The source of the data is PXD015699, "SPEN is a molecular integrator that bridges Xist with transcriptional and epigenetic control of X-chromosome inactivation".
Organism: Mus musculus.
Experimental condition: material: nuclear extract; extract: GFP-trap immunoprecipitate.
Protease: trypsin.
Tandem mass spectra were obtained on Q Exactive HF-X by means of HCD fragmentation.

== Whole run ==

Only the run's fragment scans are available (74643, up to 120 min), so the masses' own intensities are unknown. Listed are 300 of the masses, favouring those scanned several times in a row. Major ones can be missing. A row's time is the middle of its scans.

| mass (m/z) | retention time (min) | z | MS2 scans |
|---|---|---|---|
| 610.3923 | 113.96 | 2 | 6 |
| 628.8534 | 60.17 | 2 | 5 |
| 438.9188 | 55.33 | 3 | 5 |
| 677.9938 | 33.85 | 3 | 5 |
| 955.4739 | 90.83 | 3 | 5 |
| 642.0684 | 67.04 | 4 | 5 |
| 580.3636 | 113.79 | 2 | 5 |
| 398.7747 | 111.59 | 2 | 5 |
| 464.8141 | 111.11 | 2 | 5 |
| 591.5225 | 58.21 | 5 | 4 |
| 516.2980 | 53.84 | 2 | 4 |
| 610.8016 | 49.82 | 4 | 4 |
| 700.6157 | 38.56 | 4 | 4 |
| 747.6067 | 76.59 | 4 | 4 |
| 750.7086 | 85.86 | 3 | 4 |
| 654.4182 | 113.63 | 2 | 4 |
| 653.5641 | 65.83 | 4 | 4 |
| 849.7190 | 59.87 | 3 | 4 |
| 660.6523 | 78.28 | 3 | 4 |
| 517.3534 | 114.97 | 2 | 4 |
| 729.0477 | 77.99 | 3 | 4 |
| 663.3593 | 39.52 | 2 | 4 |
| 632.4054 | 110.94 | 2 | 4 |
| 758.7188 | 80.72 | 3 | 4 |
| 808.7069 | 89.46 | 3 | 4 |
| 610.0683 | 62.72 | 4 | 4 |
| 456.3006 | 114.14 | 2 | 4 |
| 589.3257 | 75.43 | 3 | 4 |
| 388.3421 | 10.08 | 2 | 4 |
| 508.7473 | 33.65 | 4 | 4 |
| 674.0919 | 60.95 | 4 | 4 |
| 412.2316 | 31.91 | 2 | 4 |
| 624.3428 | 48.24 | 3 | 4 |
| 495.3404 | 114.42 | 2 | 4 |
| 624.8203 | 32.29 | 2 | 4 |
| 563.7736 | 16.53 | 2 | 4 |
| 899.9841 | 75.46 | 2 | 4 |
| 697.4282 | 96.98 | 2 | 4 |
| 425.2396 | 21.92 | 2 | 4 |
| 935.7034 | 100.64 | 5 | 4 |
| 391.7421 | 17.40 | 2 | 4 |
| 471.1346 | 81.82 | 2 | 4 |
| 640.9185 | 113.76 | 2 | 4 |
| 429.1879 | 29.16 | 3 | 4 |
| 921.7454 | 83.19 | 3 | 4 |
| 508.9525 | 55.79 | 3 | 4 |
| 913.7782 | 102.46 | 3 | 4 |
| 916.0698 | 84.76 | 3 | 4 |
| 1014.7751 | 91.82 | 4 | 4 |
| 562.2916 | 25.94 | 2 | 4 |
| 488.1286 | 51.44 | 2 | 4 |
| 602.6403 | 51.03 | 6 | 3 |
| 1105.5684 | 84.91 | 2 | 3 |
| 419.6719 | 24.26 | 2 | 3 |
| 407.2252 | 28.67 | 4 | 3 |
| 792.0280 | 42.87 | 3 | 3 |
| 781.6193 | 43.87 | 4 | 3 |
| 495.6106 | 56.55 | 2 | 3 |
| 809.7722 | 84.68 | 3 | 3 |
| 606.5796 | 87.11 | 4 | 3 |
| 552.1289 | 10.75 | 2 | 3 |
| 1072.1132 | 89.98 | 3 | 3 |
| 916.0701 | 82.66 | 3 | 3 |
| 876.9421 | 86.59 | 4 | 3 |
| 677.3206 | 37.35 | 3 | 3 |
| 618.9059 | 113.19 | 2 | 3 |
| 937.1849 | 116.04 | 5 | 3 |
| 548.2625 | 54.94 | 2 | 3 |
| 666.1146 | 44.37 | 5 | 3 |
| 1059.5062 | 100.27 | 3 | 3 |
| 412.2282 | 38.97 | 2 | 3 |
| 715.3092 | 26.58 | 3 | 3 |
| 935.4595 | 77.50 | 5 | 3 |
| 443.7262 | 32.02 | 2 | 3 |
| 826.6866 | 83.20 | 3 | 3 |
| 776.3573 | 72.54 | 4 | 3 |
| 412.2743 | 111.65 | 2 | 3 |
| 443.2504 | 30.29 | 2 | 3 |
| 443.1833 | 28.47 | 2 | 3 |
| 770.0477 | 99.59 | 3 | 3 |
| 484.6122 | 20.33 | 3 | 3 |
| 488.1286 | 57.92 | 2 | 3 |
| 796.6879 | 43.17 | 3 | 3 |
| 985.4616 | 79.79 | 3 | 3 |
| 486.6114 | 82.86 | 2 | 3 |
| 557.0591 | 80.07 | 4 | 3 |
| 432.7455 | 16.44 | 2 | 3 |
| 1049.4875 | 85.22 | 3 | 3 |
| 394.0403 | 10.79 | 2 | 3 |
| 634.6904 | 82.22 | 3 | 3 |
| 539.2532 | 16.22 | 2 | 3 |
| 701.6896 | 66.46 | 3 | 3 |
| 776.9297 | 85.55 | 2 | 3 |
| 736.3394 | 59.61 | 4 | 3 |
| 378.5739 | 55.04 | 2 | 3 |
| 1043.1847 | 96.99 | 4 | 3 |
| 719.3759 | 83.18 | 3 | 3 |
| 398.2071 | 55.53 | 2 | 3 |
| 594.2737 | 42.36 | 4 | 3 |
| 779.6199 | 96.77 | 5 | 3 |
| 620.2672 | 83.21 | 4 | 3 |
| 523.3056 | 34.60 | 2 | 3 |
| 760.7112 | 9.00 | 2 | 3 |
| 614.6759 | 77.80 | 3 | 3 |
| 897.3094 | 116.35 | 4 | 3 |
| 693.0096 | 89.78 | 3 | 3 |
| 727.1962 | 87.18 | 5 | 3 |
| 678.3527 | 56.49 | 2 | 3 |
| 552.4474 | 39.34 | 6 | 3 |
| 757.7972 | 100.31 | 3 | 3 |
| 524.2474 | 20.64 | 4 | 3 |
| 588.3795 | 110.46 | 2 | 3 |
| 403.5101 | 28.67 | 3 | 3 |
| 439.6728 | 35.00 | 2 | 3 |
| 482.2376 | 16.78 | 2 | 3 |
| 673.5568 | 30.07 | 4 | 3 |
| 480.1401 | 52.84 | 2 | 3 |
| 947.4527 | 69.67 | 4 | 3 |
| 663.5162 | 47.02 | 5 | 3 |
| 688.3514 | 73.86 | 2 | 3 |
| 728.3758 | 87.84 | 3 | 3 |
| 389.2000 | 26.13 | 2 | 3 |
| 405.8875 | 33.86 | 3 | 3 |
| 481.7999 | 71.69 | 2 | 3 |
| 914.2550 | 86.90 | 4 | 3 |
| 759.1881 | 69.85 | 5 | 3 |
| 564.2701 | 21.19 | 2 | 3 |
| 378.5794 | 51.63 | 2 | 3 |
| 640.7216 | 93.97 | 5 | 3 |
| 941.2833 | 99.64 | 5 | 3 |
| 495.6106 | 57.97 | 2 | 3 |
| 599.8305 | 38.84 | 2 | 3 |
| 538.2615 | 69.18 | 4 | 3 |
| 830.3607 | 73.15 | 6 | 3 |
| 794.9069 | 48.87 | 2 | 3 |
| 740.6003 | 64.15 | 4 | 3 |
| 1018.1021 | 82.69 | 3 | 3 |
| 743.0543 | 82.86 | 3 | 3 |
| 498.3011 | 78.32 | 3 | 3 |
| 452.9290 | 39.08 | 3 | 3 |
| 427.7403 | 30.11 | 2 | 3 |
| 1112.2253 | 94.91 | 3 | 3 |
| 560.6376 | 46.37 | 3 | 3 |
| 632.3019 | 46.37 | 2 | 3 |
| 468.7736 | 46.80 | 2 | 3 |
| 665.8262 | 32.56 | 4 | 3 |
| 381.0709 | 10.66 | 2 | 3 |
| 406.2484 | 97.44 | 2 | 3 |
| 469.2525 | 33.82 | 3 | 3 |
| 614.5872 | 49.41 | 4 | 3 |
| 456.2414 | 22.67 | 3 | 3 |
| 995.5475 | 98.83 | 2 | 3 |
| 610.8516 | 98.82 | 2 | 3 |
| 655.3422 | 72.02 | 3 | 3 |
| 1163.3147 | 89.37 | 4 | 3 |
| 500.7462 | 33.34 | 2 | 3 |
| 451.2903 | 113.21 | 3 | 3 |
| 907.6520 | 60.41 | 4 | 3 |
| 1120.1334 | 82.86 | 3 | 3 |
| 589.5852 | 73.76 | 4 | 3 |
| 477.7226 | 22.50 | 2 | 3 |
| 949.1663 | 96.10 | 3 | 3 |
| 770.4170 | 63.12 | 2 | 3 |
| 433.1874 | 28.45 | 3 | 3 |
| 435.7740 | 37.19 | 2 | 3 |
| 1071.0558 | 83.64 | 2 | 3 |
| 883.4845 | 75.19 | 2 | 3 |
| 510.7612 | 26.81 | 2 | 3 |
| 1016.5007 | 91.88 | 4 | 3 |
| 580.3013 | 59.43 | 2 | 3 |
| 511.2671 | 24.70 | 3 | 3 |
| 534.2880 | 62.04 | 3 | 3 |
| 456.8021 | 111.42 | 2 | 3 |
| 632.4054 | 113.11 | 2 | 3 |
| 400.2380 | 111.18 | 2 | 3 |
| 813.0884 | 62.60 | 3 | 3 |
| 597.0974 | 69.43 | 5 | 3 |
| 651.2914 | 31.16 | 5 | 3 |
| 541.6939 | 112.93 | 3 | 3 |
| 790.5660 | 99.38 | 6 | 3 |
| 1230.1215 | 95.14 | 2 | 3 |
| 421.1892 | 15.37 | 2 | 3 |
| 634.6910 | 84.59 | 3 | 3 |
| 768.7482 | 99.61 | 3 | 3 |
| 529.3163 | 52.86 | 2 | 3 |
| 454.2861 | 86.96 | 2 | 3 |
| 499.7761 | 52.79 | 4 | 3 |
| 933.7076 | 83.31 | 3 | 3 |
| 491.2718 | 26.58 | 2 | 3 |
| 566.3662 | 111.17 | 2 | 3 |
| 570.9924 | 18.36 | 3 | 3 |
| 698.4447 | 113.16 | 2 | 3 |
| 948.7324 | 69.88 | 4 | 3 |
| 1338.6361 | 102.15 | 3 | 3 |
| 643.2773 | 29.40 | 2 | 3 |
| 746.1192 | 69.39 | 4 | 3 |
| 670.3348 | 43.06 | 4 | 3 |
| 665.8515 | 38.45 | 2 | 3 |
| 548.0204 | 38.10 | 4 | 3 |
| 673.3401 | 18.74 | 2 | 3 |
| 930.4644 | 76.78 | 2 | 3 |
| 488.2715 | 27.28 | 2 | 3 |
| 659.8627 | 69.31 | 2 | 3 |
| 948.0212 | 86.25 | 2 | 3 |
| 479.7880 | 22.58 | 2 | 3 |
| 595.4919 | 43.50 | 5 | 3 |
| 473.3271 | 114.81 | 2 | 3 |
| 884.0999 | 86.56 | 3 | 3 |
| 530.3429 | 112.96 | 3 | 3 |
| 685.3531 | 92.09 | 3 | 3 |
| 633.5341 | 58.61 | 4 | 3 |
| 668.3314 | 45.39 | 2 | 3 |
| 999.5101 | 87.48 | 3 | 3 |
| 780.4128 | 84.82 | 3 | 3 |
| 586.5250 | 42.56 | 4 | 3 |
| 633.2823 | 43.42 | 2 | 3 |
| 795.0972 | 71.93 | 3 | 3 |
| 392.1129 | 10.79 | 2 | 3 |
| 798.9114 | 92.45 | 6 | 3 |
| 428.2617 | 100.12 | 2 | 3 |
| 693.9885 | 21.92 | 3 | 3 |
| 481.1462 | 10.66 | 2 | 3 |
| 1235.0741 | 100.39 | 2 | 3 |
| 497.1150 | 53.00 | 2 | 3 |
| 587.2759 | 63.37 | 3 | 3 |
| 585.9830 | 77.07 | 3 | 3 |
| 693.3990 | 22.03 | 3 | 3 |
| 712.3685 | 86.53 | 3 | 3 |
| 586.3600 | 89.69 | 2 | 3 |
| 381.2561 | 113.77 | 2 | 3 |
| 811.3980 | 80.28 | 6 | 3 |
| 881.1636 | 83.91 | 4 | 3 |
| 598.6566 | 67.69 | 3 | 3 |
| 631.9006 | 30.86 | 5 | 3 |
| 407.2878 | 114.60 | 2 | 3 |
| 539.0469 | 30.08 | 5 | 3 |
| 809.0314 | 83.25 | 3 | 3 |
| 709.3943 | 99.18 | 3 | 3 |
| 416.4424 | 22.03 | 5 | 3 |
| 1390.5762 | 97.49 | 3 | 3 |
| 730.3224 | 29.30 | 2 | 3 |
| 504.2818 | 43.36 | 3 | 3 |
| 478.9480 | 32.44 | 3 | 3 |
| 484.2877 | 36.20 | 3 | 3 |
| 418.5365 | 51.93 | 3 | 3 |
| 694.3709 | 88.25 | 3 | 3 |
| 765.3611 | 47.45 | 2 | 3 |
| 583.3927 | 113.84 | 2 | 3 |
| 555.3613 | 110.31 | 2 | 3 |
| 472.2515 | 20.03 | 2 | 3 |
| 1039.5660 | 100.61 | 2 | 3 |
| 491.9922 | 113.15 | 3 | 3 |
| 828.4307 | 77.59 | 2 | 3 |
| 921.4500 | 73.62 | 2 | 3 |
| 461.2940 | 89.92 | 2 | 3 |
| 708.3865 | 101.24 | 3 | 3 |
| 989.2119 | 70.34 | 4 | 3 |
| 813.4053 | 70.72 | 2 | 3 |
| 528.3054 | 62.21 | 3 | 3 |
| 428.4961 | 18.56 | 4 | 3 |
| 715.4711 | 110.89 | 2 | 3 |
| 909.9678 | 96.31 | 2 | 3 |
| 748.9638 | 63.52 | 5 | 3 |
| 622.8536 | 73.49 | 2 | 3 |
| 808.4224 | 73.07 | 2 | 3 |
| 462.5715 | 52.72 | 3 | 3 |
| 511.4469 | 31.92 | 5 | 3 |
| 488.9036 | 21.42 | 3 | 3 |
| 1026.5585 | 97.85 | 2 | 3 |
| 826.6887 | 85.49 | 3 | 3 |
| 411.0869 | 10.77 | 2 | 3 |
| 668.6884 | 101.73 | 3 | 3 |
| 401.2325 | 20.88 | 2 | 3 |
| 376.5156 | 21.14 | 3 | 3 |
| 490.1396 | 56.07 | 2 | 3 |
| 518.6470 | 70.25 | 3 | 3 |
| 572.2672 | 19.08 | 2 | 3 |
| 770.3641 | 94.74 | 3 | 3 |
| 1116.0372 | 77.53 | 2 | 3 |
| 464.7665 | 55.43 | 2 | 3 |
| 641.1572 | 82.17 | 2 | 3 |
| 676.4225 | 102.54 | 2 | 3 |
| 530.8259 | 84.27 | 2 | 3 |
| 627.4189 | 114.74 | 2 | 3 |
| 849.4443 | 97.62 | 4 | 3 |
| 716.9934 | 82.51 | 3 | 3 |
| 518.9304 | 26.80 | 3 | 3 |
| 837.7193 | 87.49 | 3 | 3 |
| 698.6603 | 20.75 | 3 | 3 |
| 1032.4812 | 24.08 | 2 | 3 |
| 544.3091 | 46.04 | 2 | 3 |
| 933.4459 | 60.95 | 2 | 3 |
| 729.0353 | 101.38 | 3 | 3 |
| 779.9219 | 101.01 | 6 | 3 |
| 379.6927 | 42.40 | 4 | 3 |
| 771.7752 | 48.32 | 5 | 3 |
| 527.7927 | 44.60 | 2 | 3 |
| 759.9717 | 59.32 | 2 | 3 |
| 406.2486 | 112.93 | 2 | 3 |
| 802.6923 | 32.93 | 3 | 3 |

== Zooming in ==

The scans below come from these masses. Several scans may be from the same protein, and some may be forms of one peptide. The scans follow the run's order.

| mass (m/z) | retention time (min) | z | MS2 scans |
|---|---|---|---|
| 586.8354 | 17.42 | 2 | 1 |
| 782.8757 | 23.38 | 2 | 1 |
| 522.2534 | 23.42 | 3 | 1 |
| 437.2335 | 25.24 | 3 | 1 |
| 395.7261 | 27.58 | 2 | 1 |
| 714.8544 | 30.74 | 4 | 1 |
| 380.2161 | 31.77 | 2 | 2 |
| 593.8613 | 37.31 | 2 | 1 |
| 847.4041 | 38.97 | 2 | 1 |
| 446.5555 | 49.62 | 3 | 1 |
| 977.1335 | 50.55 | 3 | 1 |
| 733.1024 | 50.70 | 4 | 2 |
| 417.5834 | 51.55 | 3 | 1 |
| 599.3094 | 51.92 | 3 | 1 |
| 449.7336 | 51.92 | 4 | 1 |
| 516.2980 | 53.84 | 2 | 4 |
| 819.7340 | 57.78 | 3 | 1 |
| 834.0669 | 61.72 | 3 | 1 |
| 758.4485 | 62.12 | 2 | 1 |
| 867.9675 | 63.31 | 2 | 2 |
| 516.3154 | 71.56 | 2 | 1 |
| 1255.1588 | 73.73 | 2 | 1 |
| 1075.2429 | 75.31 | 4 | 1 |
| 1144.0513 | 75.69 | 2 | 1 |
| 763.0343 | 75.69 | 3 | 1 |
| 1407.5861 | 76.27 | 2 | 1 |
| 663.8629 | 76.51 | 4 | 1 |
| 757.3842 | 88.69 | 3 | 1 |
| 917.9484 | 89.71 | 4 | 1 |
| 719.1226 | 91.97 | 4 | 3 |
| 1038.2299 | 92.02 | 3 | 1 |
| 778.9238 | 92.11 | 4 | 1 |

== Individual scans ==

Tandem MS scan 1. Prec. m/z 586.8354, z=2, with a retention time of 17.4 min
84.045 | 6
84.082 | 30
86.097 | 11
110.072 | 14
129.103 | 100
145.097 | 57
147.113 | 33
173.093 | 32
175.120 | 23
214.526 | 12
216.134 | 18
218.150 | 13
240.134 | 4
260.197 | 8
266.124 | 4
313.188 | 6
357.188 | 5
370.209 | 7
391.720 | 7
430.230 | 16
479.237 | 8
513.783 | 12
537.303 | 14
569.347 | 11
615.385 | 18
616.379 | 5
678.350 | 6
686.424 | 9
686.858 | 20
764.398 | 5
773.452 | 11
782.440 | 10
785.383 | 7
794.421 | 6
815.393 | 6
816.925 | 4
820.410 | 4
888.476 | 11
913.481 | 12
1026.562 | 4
Possible identities:
1. KRPSVTDEIK (prob. 0.55)
2. none of these (prob. 0.45)
Marked peaks: imm(E-H2O) = 84.045, imm(K-NH3) = 84.082, imm(L/I) = 86.097, y1-H2O = 129.103, y1 = 147.113, y2 = 260.197, b9²⁺ = 513.783, y8 = 888.476, b8 = 913.481, b9 = 1026.562

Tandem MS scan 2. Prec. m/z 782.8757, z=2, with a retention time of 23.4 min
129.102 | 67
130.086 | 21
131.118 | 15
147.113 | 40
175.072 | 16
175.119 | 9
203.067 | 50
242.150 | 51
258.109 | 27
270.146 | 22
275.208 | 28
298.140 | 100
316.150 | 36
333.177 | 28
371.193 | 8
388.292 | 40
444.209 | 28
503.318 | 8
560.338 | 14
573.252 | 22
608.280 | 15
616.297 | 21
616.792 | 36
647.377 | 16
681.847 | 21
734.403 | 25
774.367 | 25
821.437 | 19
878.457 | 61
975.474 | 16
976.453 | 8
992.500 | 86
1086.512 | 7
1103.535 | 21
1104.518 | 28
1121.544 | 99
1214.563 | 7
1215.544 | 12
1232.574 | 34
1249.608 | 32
Possible identities:
1. DSLQENGSSSGDLKK (prob. 0.99)
Marked peaks: y1-H2O = 129.102, y1-NH3 = 130.086, y1 = 147.113, a2 = 175.072, b2 = 203.067, LQ internal = 242.150, QE internal = 258.109, y2 = 275.208, b3-H2O = 298.140, b3 = 316.150, LQE internal = 371.193, y3 = 388.292, b4 = 444.209, y4 = 503.318, y5 = 560.338, b5 = 573.252, y12-H2O²⁺ = 616.297, y12-NH3²⁺ = 616.792, y6 = 647.377, y13²⁺ = 681.847, y7 = 734.403, parent-NH3²⁺ = 774.367, y8 = 821.437, y9 = 878.457, y10-NH3 = 975.474, y10 = 992.500, y11-H2O = 1103.535, y11-NH3 = 1104.518, y11 = 1121.544, y12-NH3 = 1232.574, y12 = 1249.608

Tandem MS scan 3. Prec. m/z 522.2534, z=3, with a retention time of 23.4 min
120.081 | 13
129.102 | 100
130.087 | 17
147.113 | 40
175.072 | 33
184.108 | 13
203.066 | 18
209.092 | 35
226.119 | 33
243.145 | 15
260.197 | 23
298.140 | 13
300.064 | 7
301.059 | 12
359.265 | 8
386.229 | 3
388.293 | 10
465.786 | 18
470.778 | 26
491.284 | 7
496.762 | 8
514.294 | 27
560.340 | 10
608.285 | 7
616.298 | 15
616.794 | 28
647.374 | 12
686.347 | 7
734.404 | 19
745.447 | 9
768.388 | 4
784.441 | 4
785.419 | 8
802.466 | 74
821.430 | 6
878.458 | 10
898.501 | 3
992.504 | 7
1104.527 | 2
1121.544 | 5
The same neutral mass as scan 2, in a different charge state and at about the same time. Recurring here: that scan's y3, y5, y6, y7, y8, y9, y10 and y11.
Possible identities:
1. DSLQENGSSSGDLKK (prob. 0.99)
Marked peaks: y1-H2O = 129.102, y1-NH3 = 130.087, y1 = 147.113, a2 = 175.072, b2 = 203.066, b3-H2O = 298.140, y3 = 388.293, y5 = 560.340, y12-H2O²⁺ = 616.298, y12-NH3²⁺ = 616.794, y6 = 647.374, y7 = 734.404, y8 = 821.430, y9 = 878.458, y10 = 992.504, y11-NH3 = 1104.527, y11 = 1121.544

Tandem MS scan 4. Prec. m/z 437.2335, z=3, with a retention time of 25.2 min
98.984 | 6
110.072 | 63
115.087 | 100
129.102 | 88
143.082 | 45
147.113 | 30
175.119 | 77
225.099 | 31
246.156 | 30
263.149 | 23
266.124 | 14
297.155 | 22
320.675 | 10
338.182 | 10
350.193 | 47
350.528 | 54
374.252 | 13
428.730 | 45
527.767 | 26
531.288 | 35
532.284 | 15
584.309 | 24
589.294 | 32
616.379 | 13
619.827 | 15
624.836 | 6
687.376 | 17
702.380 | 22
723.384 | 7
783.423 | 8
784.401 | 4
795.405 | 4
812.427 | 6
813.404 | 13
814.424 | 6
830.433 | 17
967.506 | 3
Possible identities:
1. AALSHQLGSPSNK (prob. 0.99)
Marked peaks: imm(H) = 110.072, a2 = 115.087, y1-H2O = 129.102, b2 = 143.082, y1 = 147.113, SH internal = 225.099, HQ internal = 266.124, LSH internal = 338.182, y10²⁺ = 527.767, y11²⁺ = 584.309, y6 = 589.294, y12²⁺ = 619.827, y7 = 702.380, y8-H2O = 812.427, y8-NH3 = 813.404, y8 = 830.433

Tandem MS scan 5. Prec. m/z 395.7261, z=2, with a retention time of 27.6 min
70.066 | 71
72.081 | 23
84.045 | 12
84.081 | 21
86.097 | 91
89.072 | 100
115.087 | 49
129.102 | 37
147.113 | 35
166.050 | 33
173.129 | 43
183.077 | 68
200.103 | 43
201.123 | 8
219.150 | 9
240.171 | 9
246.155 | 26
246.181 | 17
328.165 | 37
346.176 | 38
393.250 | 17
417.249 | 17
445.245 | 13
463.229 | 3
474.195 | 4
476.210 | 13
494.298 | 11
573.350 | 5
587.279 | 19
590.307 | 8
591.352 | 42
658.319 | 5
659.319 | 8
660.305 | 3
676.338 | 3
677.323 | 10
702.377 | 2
Possible identities:
1. AQPTFVK (prob. 0.99)
Marked peaks: imm(P) = 70.066, imm(V) = 72.081, imm(Q-NH3) = 84.045, imm(K-NH3) = 84.081, y1-H2O = 129.102, y1 = 147.113, b2-NH3 = 183.077, b2 = 200.103, y2 = 246.181, PTF-H2O internal = 328.165, PTF internal = 346.176, y3 = 393.250, PTFV internal = 445.245, y4 = 494.298, y5 = 591.352, y6-NH3 = 702.377

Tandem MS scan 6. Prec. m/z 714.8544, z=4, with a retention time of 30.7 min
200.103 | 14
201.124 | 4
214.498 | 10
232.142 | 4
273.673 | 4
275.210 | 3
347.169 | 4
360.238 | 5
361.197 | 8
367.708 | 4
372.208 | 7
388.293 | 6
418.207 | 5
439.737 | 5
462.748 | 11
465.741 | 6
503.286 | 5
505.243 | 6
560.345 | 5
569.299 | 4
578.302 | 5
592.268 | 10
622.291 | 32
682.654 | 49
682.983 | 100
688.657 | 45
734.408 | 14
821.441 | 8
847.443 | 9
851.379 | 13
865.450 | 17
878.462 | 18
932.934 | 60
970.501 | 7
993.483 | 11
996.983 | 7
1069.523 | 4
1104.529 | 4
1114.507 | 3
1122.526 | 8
Relative to scan 3, the neutral mass is about 1291.65 Da heavier. Shared peaks include that scan's y3, y5, y7, y8 and y9.
Possible identities:
1. AALSHQLGSPSNKDSLQEN(deam)GSSSGDLKK (prob. 0.90)
Marked peaks: y2 = 275.210, y7²⁺ = 367.708, y3 = 388.293, y9²⁺ = 439.737, y5 = 560.345, y7 = 734.408, y8 = 821.441, b9-H2O = 847.443, b9 = 865.450, y9 = 878.462, y10 = 993.483, y11-H2O = 1104.529, y11 = 1122.526

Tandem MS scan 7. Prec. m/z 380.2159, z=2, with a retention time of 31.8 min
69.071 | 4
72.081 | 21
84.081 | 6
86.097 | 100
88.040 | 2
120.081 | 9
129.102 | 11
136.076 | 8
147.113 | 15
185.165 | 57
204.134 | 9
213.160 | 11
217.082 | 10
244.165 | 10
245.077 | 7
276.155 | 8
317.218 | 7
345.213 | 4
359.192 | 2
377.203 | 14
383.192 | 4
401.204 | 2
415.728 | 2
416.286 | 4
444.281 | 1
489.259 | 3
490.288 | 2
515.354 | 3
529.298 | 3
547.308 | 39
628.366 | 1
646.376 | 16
Possible identities:
1. DEVVLGK (prob. 0.99)
Marked peaks: imm(V) = 72.081, imm(K-NH3) = 84.081, imm(L/I) = 86.097, a1 = 88.040, y1-H2O = 129.102, y1 = 147.113, VL-CO internal = 185.165, y2 = 204.134, VL internal = 213.160, a2 = 217.082, b2 = 245.077, y3 = 317.218, y4 = 416.286, y5 = 515.354

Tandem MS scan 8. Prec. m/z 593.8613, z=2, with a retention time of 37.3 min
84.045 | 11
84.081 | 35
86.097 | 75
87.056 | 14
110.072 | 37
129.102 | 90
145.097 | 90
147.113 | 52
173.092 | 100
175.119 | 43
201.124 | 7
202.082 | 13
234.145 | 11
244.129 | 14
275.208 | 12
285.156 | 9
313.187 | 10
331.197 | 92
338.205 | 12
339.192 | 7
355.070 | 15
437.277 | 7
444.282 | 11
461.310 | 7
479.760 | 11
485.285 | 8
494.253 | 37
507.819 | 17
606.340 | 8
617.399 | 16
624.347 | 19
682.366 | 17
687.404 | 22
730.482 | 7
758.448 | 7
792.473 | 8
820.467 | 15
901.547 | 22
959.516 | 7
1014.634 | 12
Possible identities:
1. TALGNLGVSVKK (prob. 0.99)
Marked peaks: imm(K-NH3) = 84.081, imm(L/I) = 86.097, imm(N) = 87.056, y1-H2O = 129.102, a2 = 145.097, y1 = 147.113, b2 = 173.092, GVS internal = 244.129, y2 = 275.208, LGN internal = 285.156, y4-NH3 = 444.282, y4 = 461.310, y10²⁺ = 507.819, y6 = 617.399, y7 = 730.482, y9 = 901.547, y10 = 1014.634
Further peaks fit a co-eluting peptide: ATPRPTPVNSATAALPSK, charge 3, m/z 593.66; its peaks: y2 = 234.145, y3 = 331.197, b6 = 624.347, y7 = 687.404, b8 = 820.467, y10 = 959.516

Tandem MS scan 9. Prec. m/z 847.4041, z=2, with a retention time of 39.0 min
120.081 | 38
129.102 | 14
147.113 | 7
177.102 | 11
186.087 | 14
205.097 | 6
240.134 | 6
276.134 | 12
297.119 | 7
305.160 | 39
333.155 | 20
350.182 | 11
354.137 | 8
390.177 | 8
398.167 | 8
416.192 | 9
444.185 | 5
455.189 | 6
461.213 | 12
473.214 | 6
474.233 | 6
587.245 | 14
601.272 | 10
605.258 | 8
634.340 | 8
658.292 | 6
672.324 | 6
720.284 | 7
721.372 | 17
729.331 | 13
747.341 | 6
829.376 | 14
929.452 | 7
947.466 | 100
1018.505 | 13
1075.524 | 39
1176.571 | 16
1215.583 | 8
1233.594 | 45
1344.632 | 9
Possible identities:
1. AGGFQGTGAPESGSETLK (prob. 0.99)
Marked peaks: imm(F) = 120.081, y1-H2O = 129.102, y1 = 147.113, GF-CO internal = 177.102, b3 = 186.087, GF internal = 205.097, FQ internal = 276.134, a4 = 305.160, b4 = 333.155, GGFQ internal = 390.177, b5-NH3 = 444.185, b5 = 461.213, y9²⁺ = 474.233, b7-H2O = 601.272, y6 = 634.340, b8-H2O = 658.292, y14-H2O²⁺ = 672.324, y7 = 721.372, b9-H2O = 729.331, b9 = 747.341, y9-H2O = 929.452, y9 = 947.466, y10 = 1018.505, y11 = 1075.524, y12 = 1176.571, y13-H2O = 1215.583, y13 = 1233.594, y14-NH3 = 1344.632

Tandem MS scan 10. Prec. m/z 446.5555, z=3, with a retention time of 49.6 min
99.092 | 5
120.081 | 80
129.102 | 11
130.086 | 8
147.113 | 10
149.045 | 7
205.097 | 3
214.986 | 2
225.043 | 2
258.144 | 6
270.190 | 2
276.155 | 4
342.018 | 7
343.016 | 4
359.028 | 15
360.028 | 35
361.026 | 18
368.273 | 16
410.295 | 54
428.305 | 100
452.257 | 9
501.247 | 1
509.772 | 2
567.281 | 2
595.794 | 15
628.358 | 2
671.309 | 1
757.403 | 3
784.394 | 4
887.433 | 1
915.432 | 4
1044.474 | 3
Possible identities:
1. FGDDVRQLMEK (prob. 0.99)
Marked peaks: imm(F) = 120.081, y1-H2O = 129.102, y1-NH3 = 130.086, y1 = 147.113, b2 = 205.097, y2-H2O = 258.144, y2 = 276.155, y7²⁺ = 452.257, y8²⁺ = 509.772, y9²⁺ = 567.281, y10²⁺ = 595.794

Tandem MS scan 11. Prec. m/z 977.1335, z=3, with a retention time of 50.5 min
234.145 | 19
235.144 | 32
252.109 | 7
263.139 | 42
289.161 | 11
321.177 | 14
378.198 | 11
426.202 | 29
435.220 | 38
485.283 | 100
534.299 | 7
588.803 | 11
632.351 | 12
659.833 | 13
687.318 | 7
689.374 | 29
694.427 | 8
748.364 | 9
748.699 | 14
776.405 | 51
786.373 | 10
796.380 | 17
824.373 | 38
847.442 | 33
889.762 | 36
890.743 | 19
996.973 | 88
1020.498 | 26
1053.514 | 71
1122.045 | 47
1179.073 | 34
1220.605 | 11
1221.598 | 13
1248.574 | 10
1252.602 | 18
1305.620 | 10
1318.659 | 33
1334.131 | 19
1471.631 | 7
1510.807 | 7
Possible identities:
1. VYYFNHITNASQWERPSGGSTVGGSSK (prob. 0.99)
Marked peaks: y2 = 234.145, a2 = 235.144, NH internal = 252.109, b2 = 263.139, y3 = 321.177, y4 = 378.198, b3 = 426.202, y5 = 435.220, y13²⁺ = 588.803, b5 = 687.318, a6 = 796.380, b6 = 824.373, y25³⁺ = 889.762, y20²⁺ = 996.973, y12 = 1020.498, y21²⁺ = 1053.514, y22²⁺ = 1122.045, y23²⁺ = 1179.073, y24²⁺ = 1252.602, y25²⁺ = 1334.131

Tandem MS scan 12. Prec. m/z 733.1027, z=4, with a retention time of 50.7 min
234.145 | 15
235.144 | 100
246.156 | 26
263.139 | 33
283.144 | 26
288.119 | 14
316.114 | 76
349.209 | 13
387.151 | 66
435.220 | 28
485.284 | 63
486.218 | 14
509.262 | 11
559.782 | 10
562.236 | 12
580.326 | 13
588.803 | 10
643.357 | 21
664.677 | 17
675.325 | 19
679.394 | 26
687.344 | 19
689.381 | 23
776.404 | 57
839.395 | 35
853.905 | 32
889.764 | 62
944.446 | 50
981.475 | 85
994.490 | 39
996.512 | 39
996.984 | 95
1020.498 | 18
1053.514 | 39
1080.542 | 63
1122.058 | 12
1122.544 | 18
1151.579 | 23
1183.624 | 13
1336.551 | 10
Same neutral mass as scan 11, at another charge and at about the same time. Recurring here: scan 11's y2, y5, y12, y13²⁺, y20²⁺, y21²⁺, y22²⁺ and y25³⁺.
Possible identities:
1. VYYFNHITNASQWERPSGGSTVGGSSK (prob. 0.90)
Marked peaks: y2 = 234.145, a2 = 235.144, b2 = 263.139, y5 = 435.220, y13²⁺ = 588.803, y17²⁺ = 853.905, y25³⁺ = 889.764, y20²⁺ = 996.984, y12 = 1020.498, y21²⁺ = 1053.514, y22²⁺ = 1122.058

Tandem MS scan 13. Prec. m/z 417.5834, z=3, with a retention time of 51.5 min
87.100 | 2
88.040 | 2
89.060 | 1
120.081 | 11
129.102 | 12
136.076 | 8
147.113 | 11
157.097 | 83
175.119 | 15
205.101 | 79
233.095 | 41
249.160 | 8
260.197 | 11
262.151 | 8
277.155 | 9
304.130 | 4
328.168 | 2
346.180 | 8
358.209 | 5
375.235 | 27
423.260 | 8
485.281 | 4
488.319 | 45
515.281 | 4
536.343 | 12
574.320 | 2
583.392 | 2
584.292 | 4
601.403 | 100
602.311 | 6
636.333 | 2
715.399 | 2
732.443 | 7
Possible identities:
1. KLGTDSILYLK (prob. 0.90)
Marked peaks: imm(D) = 88.040, y1-H2O = 129.102, imm(Y) = 136.076, y1 = 147.113, y2 = 260.197, y3 = 423.260, b5 = 515.281, y4 = 536.343, a6 = 574.320, b6 = 602.311, b7 = 715.399

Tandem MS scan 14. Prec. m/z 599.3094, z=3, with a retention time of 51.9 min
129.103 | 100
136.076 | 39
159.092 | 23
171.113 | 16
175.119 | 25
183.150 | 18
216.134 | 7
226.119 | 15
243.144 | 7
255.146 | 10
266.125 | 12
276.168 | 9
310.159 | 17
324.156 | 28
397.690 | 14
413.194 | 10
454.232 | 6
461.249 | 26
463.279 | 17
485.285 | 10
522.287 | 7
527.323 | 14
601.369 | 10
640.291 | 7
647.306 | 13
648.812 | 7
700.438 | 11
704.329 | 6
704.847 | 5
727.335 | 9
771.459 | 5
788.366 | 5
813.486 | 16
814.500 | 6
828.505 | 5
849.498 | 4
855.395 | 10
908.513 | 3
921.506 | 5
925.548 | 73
Possible identities:
1. HQFPHFLEENKIAVS (prob. 0.90)
Marked peaks: b2 = 266.125, b5²⁺ = 324.156, b6²⁺ = 397.690, b3 = 413.194, b7²⁺ = 454.232, b10²⁺ = 640.291, b5 = 647.306

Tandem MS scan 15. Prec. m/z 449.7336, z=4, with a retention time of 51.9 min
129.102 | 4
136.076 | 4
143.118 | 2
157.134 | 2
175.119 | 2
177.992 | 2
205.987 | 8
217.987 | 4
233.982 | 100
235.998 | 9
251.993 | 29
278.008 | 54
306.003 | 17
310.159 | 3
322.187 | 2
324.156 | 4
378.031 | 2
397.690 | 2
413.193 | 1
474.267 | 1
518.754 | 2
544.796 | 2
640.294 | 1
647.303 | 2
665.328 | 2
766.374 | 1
Same neutral mass as scan 14, in a different charge state and at about the same time. Shared peaks include scan 14's b3, b5, b5²⁺, b6²⁺ and b10²⁺.
Possible identities:
1. HQFPHFLEENKIAVS (prob. 0.90)
Marked peaks: b5²⁺ = 324.156, b6²⁺ = 397.690, b3 = 413.193, b8²⁺ = 518.754, b10²⁺ = 640.294, b5 = 647.303

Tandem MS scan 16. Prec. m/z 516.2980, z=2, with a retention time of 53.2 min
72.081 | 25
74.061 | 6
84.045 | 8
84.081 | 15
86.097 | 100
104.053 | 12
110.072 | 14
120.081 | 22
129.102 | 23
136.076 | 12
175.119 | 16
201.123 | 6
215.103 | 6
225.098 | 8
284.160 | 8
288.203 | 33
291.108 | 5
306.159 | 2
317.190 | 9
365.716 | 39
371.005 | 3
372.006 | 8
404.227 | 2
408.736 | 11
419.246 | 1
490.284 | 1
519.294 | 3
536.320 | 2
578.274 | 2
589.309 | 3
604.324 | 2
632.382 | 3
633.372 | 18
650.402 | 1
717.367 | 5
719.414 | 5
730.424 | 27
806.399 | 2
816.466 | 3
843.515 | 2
Possible identities:
1. TSLPPTFIR (prob. 0.99)
Marked peaks: a1 = 74.061, imm(L/I) = 86.097, imm(F) = 120.081, y1 = 175.119, SL internal = 201.123, b3-H2O = 284.160, y2 = 288.203, y5²⁺ = 317.190, y6²⁺ = 365.716, y4-NH3 = 519.294, y4 = 536.320, y5 = 633.372, y6 = 730.424, y7 = 843.515

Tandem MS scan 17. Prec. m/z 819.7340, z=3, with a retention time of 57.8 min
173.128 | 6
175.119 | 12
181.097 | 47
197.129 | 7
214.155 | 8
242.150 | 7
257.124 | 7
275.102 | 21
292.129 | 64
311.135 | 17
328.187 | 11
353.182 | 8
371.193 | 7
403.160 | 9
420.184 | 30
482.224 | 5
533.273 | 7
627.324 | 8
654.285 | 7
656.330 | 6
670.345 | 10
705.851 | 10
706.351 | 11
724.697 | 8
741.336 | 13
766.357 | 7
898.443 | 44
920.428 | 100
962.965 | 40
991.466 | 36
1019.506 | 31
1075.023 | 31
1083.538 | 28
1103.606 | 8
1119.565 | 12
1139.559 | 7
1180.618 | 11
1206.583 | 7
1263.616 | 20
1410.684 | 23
Possible identities:
1. YQQLEGAGTVFGSKAPGPAMYER (prob. 0.99)
Marked peaks: y1 = 175.119, QL-CO internal = 214.155, QL internal = 242.150, QQ internal = 257.124, b2-NH3 = 275.102, b2 = 292.129, QLE-H2O internal = 353.182, QLE internal = 371.193, b3-NH3 = 403.160, b3 = 420.184, b4 = 533.273, y13²⁺ = 705.851, y13²⁺ isotope = 706.351, y6 = 766.357, y18²⁺ = 898.443, y8 = 920.428, y19²⁺ = 962.965, y9 = 991.466, y20²⁺ = 1019.506, y21-NH3²⁺ = 1075.023, y21²⁺ = 1083.538, y10 = 1119.565, y11 = 1206.583, y12 = 1263.616, y13 = 1410.684

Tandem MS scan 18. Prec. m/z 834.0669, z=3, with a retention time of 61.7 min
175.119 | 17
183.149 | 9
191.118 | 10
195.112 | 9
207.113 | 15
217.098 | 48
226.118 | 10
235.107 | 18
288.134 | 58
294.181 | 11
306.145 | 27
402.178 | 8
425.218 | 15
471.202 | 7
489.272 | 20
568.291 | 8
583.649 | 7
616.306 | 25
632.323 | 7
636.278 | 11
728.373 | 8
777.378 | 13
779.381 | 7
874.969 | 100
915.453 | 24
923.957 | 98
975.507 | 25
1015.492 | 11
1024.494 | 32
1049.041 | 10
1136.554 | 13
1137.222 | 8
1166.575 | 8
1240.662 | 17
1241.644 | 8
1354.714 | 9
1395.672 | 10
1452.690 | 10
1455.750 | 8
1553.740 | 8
Possible identities:
1. FSAFGGSPPVTGPGSASALRS(ph)PTSGK (prob. 0.60)
2. FSAFGGSPPVTGPGSAS(ph)ALRSPTSGK (prob. 0.15)
3. FSAFGGSPPVTGPGS(ph)ASALRSPTSGK (prob. 0.10)
4. none of these (prob. 0.15)
Marked peaks, assuming the first: PP internal = 195.112, a2 = 207.113, b2-H2O = 217.098, b2 = 235.107, b3-H2O = 288.134, PPV internal = 294.181, b3 = 306.145, y5 = 489.272, b7-H2O = 636.278, y16-H3PO4²⁺ = 728.373, y16²⁺ = 777.378, y19-H3PO4²⁺ = 874.969, y19-NH3²⁺ = 915.453, y19²⁺ = 923.957, y22-H3PO4²⁺ = 975.507, y22-H2O²⁺ = 1015.492, y22²⁺ = 1024.494, y23-H3PO4²⁺ = 1049.041, y11-H2O = 1136.554, y15-H3PO4 = 1354.714, y14 = 1395.672, y15 = 1452.690, y16-H3PO4 = 1455.750, y16 = 1553.740

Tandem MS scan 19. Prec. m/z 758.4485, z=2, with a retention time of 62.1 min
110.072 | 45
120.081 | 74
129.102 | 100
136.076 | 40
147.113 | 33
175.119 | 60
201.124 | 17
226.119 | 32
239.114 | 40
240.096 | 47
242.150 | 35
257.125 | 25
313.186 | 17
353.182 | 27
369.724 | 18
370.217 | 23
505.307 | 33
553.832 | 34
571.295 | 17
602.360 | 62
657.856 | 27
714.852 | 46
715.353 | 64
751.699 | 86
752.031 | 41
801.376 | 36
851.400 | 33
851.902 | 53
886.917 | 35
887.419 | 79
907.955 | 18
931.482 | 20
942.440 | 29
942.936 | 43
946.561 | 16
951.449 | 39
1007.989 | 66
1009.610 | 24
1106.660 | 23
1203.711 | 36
Possible identities:
1. LAQPPPPQLLSLNK (prob. 0.90)
Marked peaks: y1-H2O = 129.102, y1 = 147.113, b3 = 313.186, y9²⁺ = 505.307, y10²⁺ = 553.832, y11²⁺ = 602.360, y9 = 1009.610, y10 = 1106.660, y11 = 1203.711

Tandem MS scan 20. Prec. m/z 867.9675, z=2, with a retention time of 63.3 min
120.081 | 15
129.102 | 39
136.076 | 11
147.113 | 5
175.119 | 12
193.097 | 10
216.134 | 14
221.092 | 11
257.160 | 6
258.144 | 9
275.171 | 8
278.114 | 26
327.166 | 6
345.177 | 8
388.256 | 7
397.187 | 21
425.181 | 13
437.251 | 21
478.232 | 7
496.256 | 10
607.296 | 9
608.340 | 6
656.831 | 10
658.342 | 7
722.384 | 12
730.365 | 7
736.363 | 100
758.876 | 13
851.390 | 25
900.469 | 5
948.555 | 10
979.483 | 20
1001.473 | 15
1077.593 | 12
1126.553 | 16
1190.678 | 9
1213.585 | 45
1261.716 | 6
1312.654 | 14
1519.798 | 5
Possible identities:
1. SKEEALELINGYIQK (prob. 0.99)
Marked peaks: y1-H2O = 129.102, imm(Y) = 136.076, y1 = 147.113, b2 = 216.134, y2-H2O = 257.160, y2-NH3 = 258.144, y2 = 275.171, b3-H2O = 327.166, b3 = 345.177, y3 = 388.256, y5 = 608.340, b6 = 658.342, y6 = 722.384, b8 = 900.469, y8 = 948.555, y9 = 1077.593, y10 = 1190.678, y11 = 1261.716, y13 = 1519.798

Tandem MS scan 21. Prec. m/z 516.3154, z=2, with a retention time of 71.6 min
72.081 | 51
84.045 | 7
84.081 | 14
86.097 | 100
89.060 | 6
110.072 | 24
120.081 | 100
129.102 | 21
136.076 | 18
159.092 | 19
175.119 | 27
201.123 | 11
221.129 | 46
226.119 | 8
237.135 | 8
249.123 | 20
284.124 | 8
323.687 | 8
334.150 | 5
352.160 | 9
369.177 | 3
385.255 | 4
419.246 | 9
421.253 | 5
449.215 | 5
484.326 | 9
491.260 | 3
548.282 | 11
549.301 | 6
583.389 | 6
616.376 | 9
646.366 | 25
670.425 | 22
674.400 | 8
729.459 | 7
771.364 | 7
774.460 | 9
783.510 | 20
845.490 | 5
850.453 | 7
Possible identities:
1. TFLSVVLPR (prob. 0.99)
Marked peaks: imm(V) = 72.081, imm(L/I) = 86.097, imm(F) = 120.081, y1 = 175.119, LS internal = 201.123, a2 = 221.129, b2 = 249.123, y3 = 385.255, y4 = 484.326, y5 = 583.389, y6 = 670.425, y7 = 783.510

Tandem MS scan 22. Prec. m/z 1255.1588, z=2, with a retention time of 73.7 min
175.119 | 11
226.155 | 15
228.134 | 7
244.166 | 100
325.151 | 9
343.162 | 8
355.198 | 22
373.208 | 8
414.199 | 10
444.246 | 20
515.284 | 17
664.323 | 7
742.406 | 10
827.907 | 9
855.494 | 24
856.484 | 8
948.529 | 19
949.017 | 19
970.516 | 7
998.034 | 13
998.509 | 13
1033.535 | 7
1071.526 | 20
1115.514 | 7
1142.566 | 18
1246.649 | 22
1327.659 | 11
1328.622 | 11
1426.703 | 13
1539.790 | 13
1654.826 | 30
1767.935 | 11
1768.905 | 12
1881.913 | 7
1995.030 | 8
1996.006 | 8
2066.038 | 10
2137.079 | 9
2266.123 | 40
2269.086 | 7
Possible identities:
1. AAVAGEDGRMIAGQVLDINLAAEPK (prob. 0.99)
Marked peaks: y2-H2O = 226.155, QV internal = 228.134, y2 = 244.166, DIN internal = 343.162, y3-H2O = 355.198, y3 = 373.208, y4 = 444.246, y5 = 515.284, b14²⁺ = 664.323, y7 = 742.406, b17²⁺ = 827.907, y8 = 855.494, y18²⁺ = 948.529, y9 = 970.516, b20²⁺ = 998.034, b21²⁺ = 1033.535, b11 = 1071.526, b12 = 1142.566, parent-NH3²⁺ = 1246.649, b14 = 1327.659, b15 = 1426.703, b16 = 1539.790, b17 = 1654.826, b18 = 1767.935, b19 = 1881.913, b20 = 1995.030, b21 = 2066.038, b22 = 2137.079, b23 = 2266.123

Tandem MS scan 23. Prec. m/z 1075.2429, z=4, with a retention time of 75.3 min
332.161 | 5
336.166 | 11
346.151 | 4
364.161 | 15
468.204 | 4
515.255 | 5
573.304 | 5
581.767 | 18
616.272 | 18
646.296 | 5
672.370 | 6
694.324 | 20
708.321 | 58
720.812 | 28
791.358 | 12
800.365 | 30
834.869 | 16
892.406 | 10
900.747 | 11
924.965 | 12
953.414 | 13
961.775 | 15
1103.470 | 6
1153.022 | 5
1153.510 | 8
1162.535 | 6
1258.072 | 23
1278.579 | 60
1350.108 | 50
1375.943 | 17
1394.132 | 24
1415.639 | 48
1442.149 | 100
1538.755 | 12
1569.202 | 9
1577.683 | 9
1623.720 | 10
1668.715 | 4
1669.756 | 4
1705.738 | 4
Possible identities:
1. RSAAEMYGSVPEHPSPSPLLSSSFDLDYDFQRDYYDR (prob. 0.90)
Marked peaks: PEH-H2O internal = 346.151, PEH internal = 364.161, b9-H2O²⁺ = 468.204, b5 = 515.255, y8²⁺ = 581.767, y4 = 616.272, b6 = 646.296, b13²⁺ = 708.321, y10²⁺ = 720.812, b7-H2O = 791.358, b15²⁺ = 800.365, y12²⁺ = 834.869, b17²⁺ = 892.406, b9 = 953.414, y24³⁺ = 961.775, y8 = 1162.535, y20²⁺ = 1258.072, b12 = 1278.579, y22²⁺ = 1350.108, b13 = 1415.639, y24²⁺ = 1442.149, y27²⁺ = 1623.720, y12 = 1668.715

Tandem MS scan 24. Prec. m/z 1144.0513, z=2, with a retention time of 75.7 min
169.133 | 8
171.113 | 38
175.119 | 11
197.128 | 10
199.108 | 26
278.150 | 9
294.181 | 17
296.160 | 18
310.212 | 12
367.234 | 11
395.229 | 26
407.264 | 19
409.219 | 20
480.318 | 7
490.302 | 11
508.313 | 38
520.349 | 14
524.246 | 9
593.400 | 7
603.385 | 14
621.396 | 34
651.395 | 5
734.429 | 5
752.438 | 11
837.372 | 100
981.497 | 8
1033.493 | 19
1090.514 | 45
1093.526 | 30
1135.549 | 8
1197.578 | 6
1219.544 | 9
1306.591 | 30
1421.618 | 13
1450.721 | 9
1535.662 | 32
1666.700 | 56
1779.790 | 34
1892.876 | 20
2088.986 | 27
Possible identities:
1. TPPVLIMNDSEGPVPSEDFSR (prob. 0.99)
Marked peaks: PV-CO internal = 169.133, a2 = 171.113, y1 = 175.119, PV internal = 197.128, b2 = 199.108, b3-H2O = 278.150, PPV internal = 294.181, b3 = 296.160, PVL internal = 310.212, a4 = 367.234, b4 = 395.229, PPVL internal = 407.264, y3 = 409.219, a5 = 480.318, b5-H2O = 490.302, b5 = 508.313, PPVLI internal = 520.349, y4 = 524.246, a6 = 593.400, b6-H2O = 603.385, b6 = 621.396, b7-H2O = 734.429, b7 = 752.438, y7 = 837.372, y9 = 1033.493, y10 = 1090.514, y20²⁺ = 1093.526, b11 = 1197.578, y12 = 1306.591, y13 = 1421.618, b14 = 1450.721, y14 = 1535.662, y15 = 1666.700, y16 = 1779.790, y17 = 1892.876, y19 = 2088.986

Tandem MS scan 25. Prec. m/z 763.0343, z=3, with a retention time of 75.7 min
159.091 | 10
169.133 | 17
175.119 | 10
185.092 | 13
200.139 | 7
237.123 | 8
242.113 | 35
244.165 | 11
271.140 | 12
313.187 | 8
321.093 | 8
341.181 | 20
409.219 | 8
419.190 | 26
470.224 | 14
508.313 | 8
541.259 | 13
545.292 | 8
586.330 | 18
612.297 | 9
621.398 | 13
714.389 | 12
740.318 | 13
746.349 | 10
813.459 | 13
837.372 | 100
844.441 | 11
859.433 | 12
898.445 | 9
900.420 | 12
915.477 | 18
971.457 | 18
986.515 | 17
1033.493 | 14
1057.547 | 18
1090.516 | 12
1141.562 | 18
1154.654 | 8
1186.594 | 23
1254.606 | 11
The same neutral mass as scan 24, in a different charge state and at about the same time. Shared peaks include that scan's b5, b6, y1, y3, y7, y9 and y10.
Possible identities:
1. TPPVLIMNDSEGPVPSEDFSR (prob. 0.90)
Marked peaks: y1 = 175.119, y3 = 409.219, y7²⁺ = 419.190, b5 = 508.313, b6 = 621.398, y6 = 740.318, y7 = 837.372, y9 = 1033.493, y10 = 1090.516, b12 = 1254.606

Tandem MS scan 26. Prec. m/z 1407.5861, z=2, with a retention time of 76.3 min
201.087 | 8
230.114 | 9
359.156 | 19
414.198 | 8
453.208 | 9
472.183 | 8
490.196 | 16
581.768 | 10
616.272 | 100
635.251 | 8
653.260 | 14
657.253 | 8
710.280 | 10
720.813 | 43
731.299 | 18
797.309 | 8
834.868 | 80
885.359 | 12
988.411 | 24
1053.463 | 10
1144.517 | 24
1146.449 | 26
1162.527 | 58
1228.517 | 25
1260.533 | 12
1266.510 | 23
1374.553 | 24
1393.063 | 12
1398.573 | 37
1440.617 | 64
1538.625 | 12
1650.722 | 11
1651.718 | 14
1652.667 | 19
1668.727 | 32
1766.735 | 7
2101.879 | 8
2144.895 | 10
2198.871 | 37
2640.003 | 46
Possible identities:
1. SAAEMYGSSFDLDYDFQRDYYDR (prob. 0.99)
Marked peaks: AE internal = 201.087, b3 = 230.114, b4 = 359.156, y3 = 453.208, b5-H2O = 472.183, b5 = 490.196, y4 = 616.272, b6-H2O = 635.251, b6 = 653.260, b7 = 710.280, y5 = 731.299, b8 = 797.309, y12²⁺ = 834.868, y8-H2O = 1144.517, b11 = 1146.449, y8 = 1162.527, y19²⁺ = 1228.517, y9-NH3 = 1260.533, b13 = 1374.553, parent-H2O²⁺ = 1398.573, y10 = 1440.617, y11-NH3 = 1538.625, y12-H2O = 1650.722, y12-H2O isotope = 1651.718, y12 = 1668.727, y13-NH3 = 1766.735, y17-NH3 = 2144.895

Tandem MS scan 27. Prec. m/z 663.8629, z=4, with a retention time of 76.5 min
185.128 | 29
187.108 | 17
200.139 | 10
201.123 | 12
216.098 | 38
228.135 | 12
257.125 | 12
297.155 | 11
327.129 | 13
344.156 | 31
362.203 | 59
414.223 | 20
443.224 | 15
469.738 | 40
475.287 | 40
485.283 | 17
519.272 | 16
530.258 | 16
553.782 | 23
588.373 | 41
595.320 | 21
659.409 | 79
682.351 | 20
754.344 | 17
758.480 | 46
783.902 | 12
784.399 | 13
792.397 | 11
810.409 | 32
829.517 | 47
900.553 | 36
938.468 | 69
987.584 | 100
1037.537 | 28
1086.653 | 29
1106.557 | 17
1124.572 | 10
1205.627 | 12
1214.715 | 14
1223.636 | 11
Possible identities:
1. ALSSHVSQQVSVSQQVSAAVALLSQK (prob. 0.99)
Marked peaks: b2 = 185.128, VS internal = 187.108, QV-CO internal = 200.139, LS internal = 201.123, SQ internal = 216.098, QV internal = 228.135, QQ internal = 257.125, SQQ internal = 344.156, y3 = 362.203, VSQQ internal = 443.224, b9²⁺ = 469.738, y4 = 475.287, b10²⁺ = 519.272, b11-H2O²⁺ = 553.782, y5 = 588.373, b6 = 595.320, y6 = 659.409, b7 = 682.351, y7 = 758.480, b15²⁺ = 783.902, b15²⁺ isotope = 784.399, b8-H2O = 792.397, b8 = 810.409, y8 = 829.517, y9 = 900.553, b9 = 938.468, y10 = 987.584, b10 = 1037.537, y11 = 1086.653, b11-H2O = 1106.557, b11 = 1124.572, b12-H2O = 1205.627, y12 = 1214.715, b12 = 1223.636

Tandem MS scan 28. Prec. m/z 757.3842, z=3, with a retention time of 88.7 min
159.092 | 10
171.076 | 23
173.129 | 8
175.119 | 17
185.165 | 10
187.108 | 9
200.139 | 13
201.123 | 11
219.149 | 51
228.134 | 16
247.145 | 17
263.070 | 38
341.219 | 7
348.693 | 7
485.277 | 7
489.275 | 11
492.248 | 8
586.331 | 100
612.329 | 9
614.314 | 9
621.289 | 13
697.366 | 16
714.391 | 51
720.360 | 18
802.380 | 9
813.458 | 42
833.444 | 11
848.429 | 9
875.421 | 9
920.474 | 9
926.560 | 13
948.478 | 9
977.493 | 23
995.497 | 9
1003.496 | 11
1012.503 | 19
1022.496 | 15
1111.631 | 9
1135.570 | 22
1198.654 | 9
Possible identities:
1. FVEVERDFLSAGSLVECLEK (prob. 0.99)
Marked peaks: a2 = 219.149, b2 = 247.145, y4 = 492.248, y5 = 621.289, y6 = 720.360, y7 = 833.444, b7 = 875.421, y8 = 920.474, y9 = 977.493, y18-H2O²⁺ = 1003.496, y18²⁺ = 1012.503, b8 = 1022.496, b9 = 1135.570

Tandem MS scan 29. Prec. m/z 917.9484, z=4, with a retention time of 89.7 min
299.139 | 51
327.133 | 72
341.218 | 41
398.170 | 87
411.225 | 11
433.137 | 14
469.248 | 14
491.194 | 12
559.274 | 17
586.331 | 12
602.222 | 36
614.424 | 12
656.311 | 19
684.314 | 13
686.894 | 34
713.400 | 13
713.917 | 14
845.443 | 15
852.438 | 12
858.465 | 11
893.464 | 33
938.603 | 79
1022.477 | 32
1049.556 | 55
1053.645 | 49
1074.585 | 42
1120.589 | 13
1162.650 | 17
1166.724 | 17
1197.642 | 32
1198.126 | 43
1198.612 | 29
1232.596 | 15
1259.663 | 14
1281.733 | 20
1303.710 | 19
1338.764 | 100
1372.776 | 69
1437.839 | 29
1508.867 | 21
Possible identities:
1. DLMGGSLPNDM(ox)QPGPSPESEAGLPLLGVGMIHNPPK (prob. 0.55)
2. DLM(ox)GGSLPNDMQPGPSPESEAGLPLLGVGMIHNPPK (prob. 0.05)
3. none of these (prob. 0.40)
Marked peaks, assuming the first: y3 = 341.218, PNDM(ox)Q internal = 602.222, b7-H2O = 656.311, y13²⁺ = 686.894, y8 = 893.464, y10 = 1049.556, y22²⁺ = 1120.589, y11 = 1162.650, y24²⁺ = 1197.642, y13 = 1372.776
Further peaks fit a co-eluting peptide: YYAVGDIDPQVIQLLK, charge 2, m/z 918.00; its peaks: b2 = 327.133, b3 = 398.170, y5 = 614.424, y8 = 938.603, y11 = 1281.733, y12 = 1338.764, y13 = 1437.839, y14 = 1508.867

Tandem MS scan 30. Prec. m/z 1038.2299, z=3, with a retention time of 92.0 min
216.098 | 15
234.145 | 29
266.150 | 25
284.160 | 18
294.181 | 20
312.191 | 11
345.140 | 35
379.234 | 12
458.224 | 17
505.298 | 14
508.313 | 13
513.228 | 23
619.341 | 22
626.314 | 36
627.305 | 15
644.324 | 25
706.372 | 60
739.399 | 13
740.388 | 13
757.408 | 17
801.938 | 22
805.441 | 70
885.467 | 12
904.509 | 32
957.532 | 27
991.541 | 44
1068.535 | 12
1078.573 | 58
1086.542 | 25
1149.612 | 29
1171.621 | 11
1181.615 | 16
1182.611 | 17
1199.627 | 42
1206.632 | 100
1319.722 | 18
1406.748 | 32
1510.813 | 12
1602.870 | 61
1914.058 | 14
Possible identities:
1. TNEISVIQSGGIPTLPVSLGASSVVSNGTISK (prob. 0.99)
Marked peaks: b2 = 216.098, y2 = 234.145, PVS-H2O internal = 266.150, PVS internal = 284.160, IPT-H2O internal = 294.181, IPT internal = 312.191, b3 = 345.140, b4 = 458.224, y5 = 505.298, PTLPV internal = 508.313, y6 = 619.341, b6-H2O = 626.314, b6 = 644.324, y7 = 706.372, b7-H2O = 739.399, b7-NH3 = 740.388, b7 = 757.408, y17²⁺ = 801.938, y8 = 805.441, b8 = 885.467, y9 = 904.509, y20²⁺ = 957.532, y10 = 991.541, b11-H2O = 1068.535, y11 = 1078.573, b11 = 1086.542, y12 = 1149.612, b12-H2O = 1181.615, b12-H2O isotope = 1182.611, b12 = 1199.627, y13 = 1206.632, y14 = 1319.722, y15 = 1406.748, b15 = 1510.813, y17 = 1602.870, y20 = 1914.058

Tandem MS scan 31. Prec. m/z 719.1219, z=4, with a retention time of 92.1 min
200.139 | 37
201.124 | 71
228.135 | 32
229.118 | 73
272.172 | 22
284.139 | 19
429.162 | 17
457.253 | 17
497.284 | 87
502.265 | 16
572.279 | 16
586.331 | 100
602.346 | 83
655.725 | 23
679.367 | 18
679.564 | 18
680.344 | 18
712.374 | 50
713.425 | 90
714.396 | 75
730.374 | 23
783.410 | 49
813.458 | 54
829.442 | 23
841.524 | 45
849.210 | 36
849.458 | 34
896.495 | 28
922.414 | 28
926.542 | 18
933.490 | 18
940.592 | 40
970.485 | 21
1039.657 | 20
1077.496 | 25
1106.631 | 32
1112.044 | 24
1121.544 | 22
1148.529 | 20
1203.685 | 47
Possible identities:
1. VEVPGTFVGPPSMPSGMPPLLASQPQPR (prob. 0.90)
Marked peaks: a2 = 201.124, b2 = 229.118, y2 = 272.172, y4 = 497.284, PGTFV internal = 502.265, y11²⁺ = 602.346, y6 = 712.374, b7 = 730.374, y7 = 783.410, b8 = 829.442, y8 = 896.495, y10 = 1106.631, y11 = 1203.685

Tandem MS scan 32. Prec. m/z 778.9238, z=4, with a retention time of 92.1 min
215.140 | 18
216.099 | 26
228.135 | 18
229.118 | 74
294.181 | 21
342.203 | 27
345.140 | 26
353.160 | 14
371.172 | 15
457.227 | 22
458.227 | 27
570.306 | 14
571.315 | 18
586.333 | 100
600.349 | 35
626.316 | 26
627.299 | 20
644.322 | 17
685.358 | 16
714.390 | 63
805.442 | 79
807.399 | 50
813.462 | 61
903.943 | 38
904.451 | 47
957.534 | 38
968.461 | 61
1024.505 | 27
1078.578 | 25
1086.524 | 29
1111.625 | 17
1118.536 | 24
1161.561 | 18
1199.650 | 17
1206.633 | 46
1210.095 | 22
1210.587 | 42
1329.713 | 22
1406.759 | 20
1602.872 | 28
The same neutral mass as scan 30, in a different charge state and at about the same time. The peaks in common include scan 30's b6, b12, y8, y11, y13, y15, y17 and y20²⁺.
Possible identities:
1. TNEISVIQSGGIPTLPVSLGASSVVSNGTISK (prob. 0.90)
Marked peaks: b2 = 216.099, GGI internal = 228.135, b3 = 345.140, b4 = 458.227, b6-H2O = 626.316, b6-NH3 = 627.299, b6 = 644.322, y8 = 805.442, y20²⁺ = 957.534, y11 = 1078.578, b12 = 1199.650, y13 = 1206.633, y15 = 1406.759, y17 = 1602.872

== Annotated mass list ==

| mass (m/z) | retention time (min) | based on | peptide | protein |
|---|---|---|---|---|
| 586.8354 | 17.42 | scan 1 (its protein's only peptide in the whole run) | KRPSVTDEIK (uncertain) | Akap6, if the peptide is right (rests on one peptide) |
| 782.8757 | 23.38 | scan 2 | DSLQENGSSSGDLKK | Sall4 |
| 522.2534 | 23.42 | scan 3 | DSLQENGSSSGDLKK | Sall4 |
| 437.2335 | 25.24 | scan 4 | AALSHQLGSPSNK | Sall4 |
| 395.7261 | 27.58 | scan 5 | AQPTFVK | Sall4 |
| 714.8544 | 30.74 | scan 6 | AALSHQLGSPSNKDSLQEN(deam)GSSSGDLKK | Sall4 |
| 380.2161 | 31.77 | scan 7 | DEVVLGK | Sall4 |
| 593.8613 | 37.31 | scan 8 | TALGNLGVSVKK | Polr1g |
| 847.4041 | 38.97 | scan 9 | AGGFQGTGAPESGSETLK | Sall4 |
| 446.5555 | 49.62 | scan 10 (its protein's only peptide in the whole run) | FGDDVRQLMEK | Bex2 (rests on one peptide) |
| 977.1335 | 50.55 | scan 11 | VYYFNHITNASQWERPSGGSTVGGSSK | Pin1 |
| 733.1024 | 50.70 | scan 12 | VYYFNHITNASQWERPSGGSTVGGSSK | Pin1 |
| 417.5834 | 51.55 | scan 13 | KLGTDSILYLK | Sall4 |
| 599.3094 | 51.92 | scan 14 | HQFPHFLEENKIAVS | Sall4 |
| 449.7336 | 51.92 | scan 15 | HQFPHFLEENKIAVS | Sall4 |
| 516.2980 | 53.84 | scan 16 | TSLPPTFIR | Sall4 |
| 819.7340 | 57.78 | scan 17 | YQQLEGAGTVFGSKAPGPAMYER | Msantd2 |
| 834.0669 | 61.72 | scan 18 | FSAFGGSPPVTGPGSASALRS(ph)PTSGK (site uncertain) | Polr1g |
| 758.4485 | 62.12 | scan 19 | LAQPPPPQLLSLNK | Brpf3 |
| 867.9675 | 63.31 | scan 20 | SKEEALELINGYIQK | Pin1 |
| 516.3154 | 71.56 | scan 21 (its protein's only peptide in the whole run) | TFLSVVLPR | Brd1 (rests on one peptide) |
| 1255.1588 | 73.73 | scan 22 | AAVAGEDGRMIAGQVLDINLAAEPK | Hnrnpc |
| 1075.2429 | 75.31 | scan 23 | RSAAEMYGSVPEHPSPSPLLSSSFDLDYDFQRDYYDR | Hnrnpc |
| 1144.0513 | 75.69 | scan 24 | TPPVLIMNDSEGPVPSEDFSR | Sall4 |
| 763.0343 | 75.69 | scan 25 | TPPVLIMNDSEGPVPSEDFSR | Sall4 |
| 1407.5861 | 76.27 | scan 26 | SAAEMYGSSFDLDYDFQRDYYDR | a variant or close relative of Hnrnpc |
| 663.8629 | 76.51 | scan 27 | ALSSHVSQQVSVSQQVSAAVALLSQK | Sall4 |
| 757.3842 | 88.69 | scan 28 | FVEVERDFLSAGSLVECLEK | Msantd2 |
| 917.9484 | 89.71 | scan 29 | DLMGGSLPNDM(ox)QPGPSPESEAGLPLLGVGMIHNPPK (uncertain) | Sall4, if the peptide is right |
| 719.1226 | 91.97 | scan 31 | VEVPGTFVGPPSMPSGMPPLLASQPQPR | Sall4 |
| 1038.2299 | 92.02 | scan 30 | TNEISVIQSGGIPTLPVSLGASSVVSNGTISK | Sall4 |
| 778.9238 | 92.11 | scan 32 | TNEISVIQSGGIPTLPVSLGASSVVSNGTISK | Sall4 |

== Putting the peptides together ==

- Scans 2, 3, 4, 5, 6, 7, 9, 13, 14, 15, 16, 24, 25, 27, 30, 31 and 32: 13 peptides of Sal-like protein 4 (Sall4, Q8BX22). These scans cover residues 93-151, 254-279, 380-386, 540-557, 831-874, 994-1025 and 1053-1067 of its 1067 residues. Scan 29 may belong here too.
- Scans 8 and 18: 2 peptides of DNA-directed RNA polymerase I subunit RPA34 (Polr1g, Q76KJ5). These scans cover residues 150-175 and 203-214 of its 399 residues.
- Scans 11, 12 and 20: 2 peptides of Peptidyl-prolyl cis-trans isomerase NIMA-interacting 1 (Pin1, Q9QUR7). These scans cover residues 22-48 and 83-97 of its 165 residues.
- Scans 17 and 28: 2 peptides of Myb/SANT-like DNA-binding domain-containing protein 2 (Msantd2, Q6NZR2). These scans cover residues 126-148 and 530-549 of its 559 residues.
- Scans 22, 23 and 26: 3 peptides of Heterogeneous nuclear ribonucleoproteins C1/C2 (Hnrnpc, Q9Z204) or of its close relatives.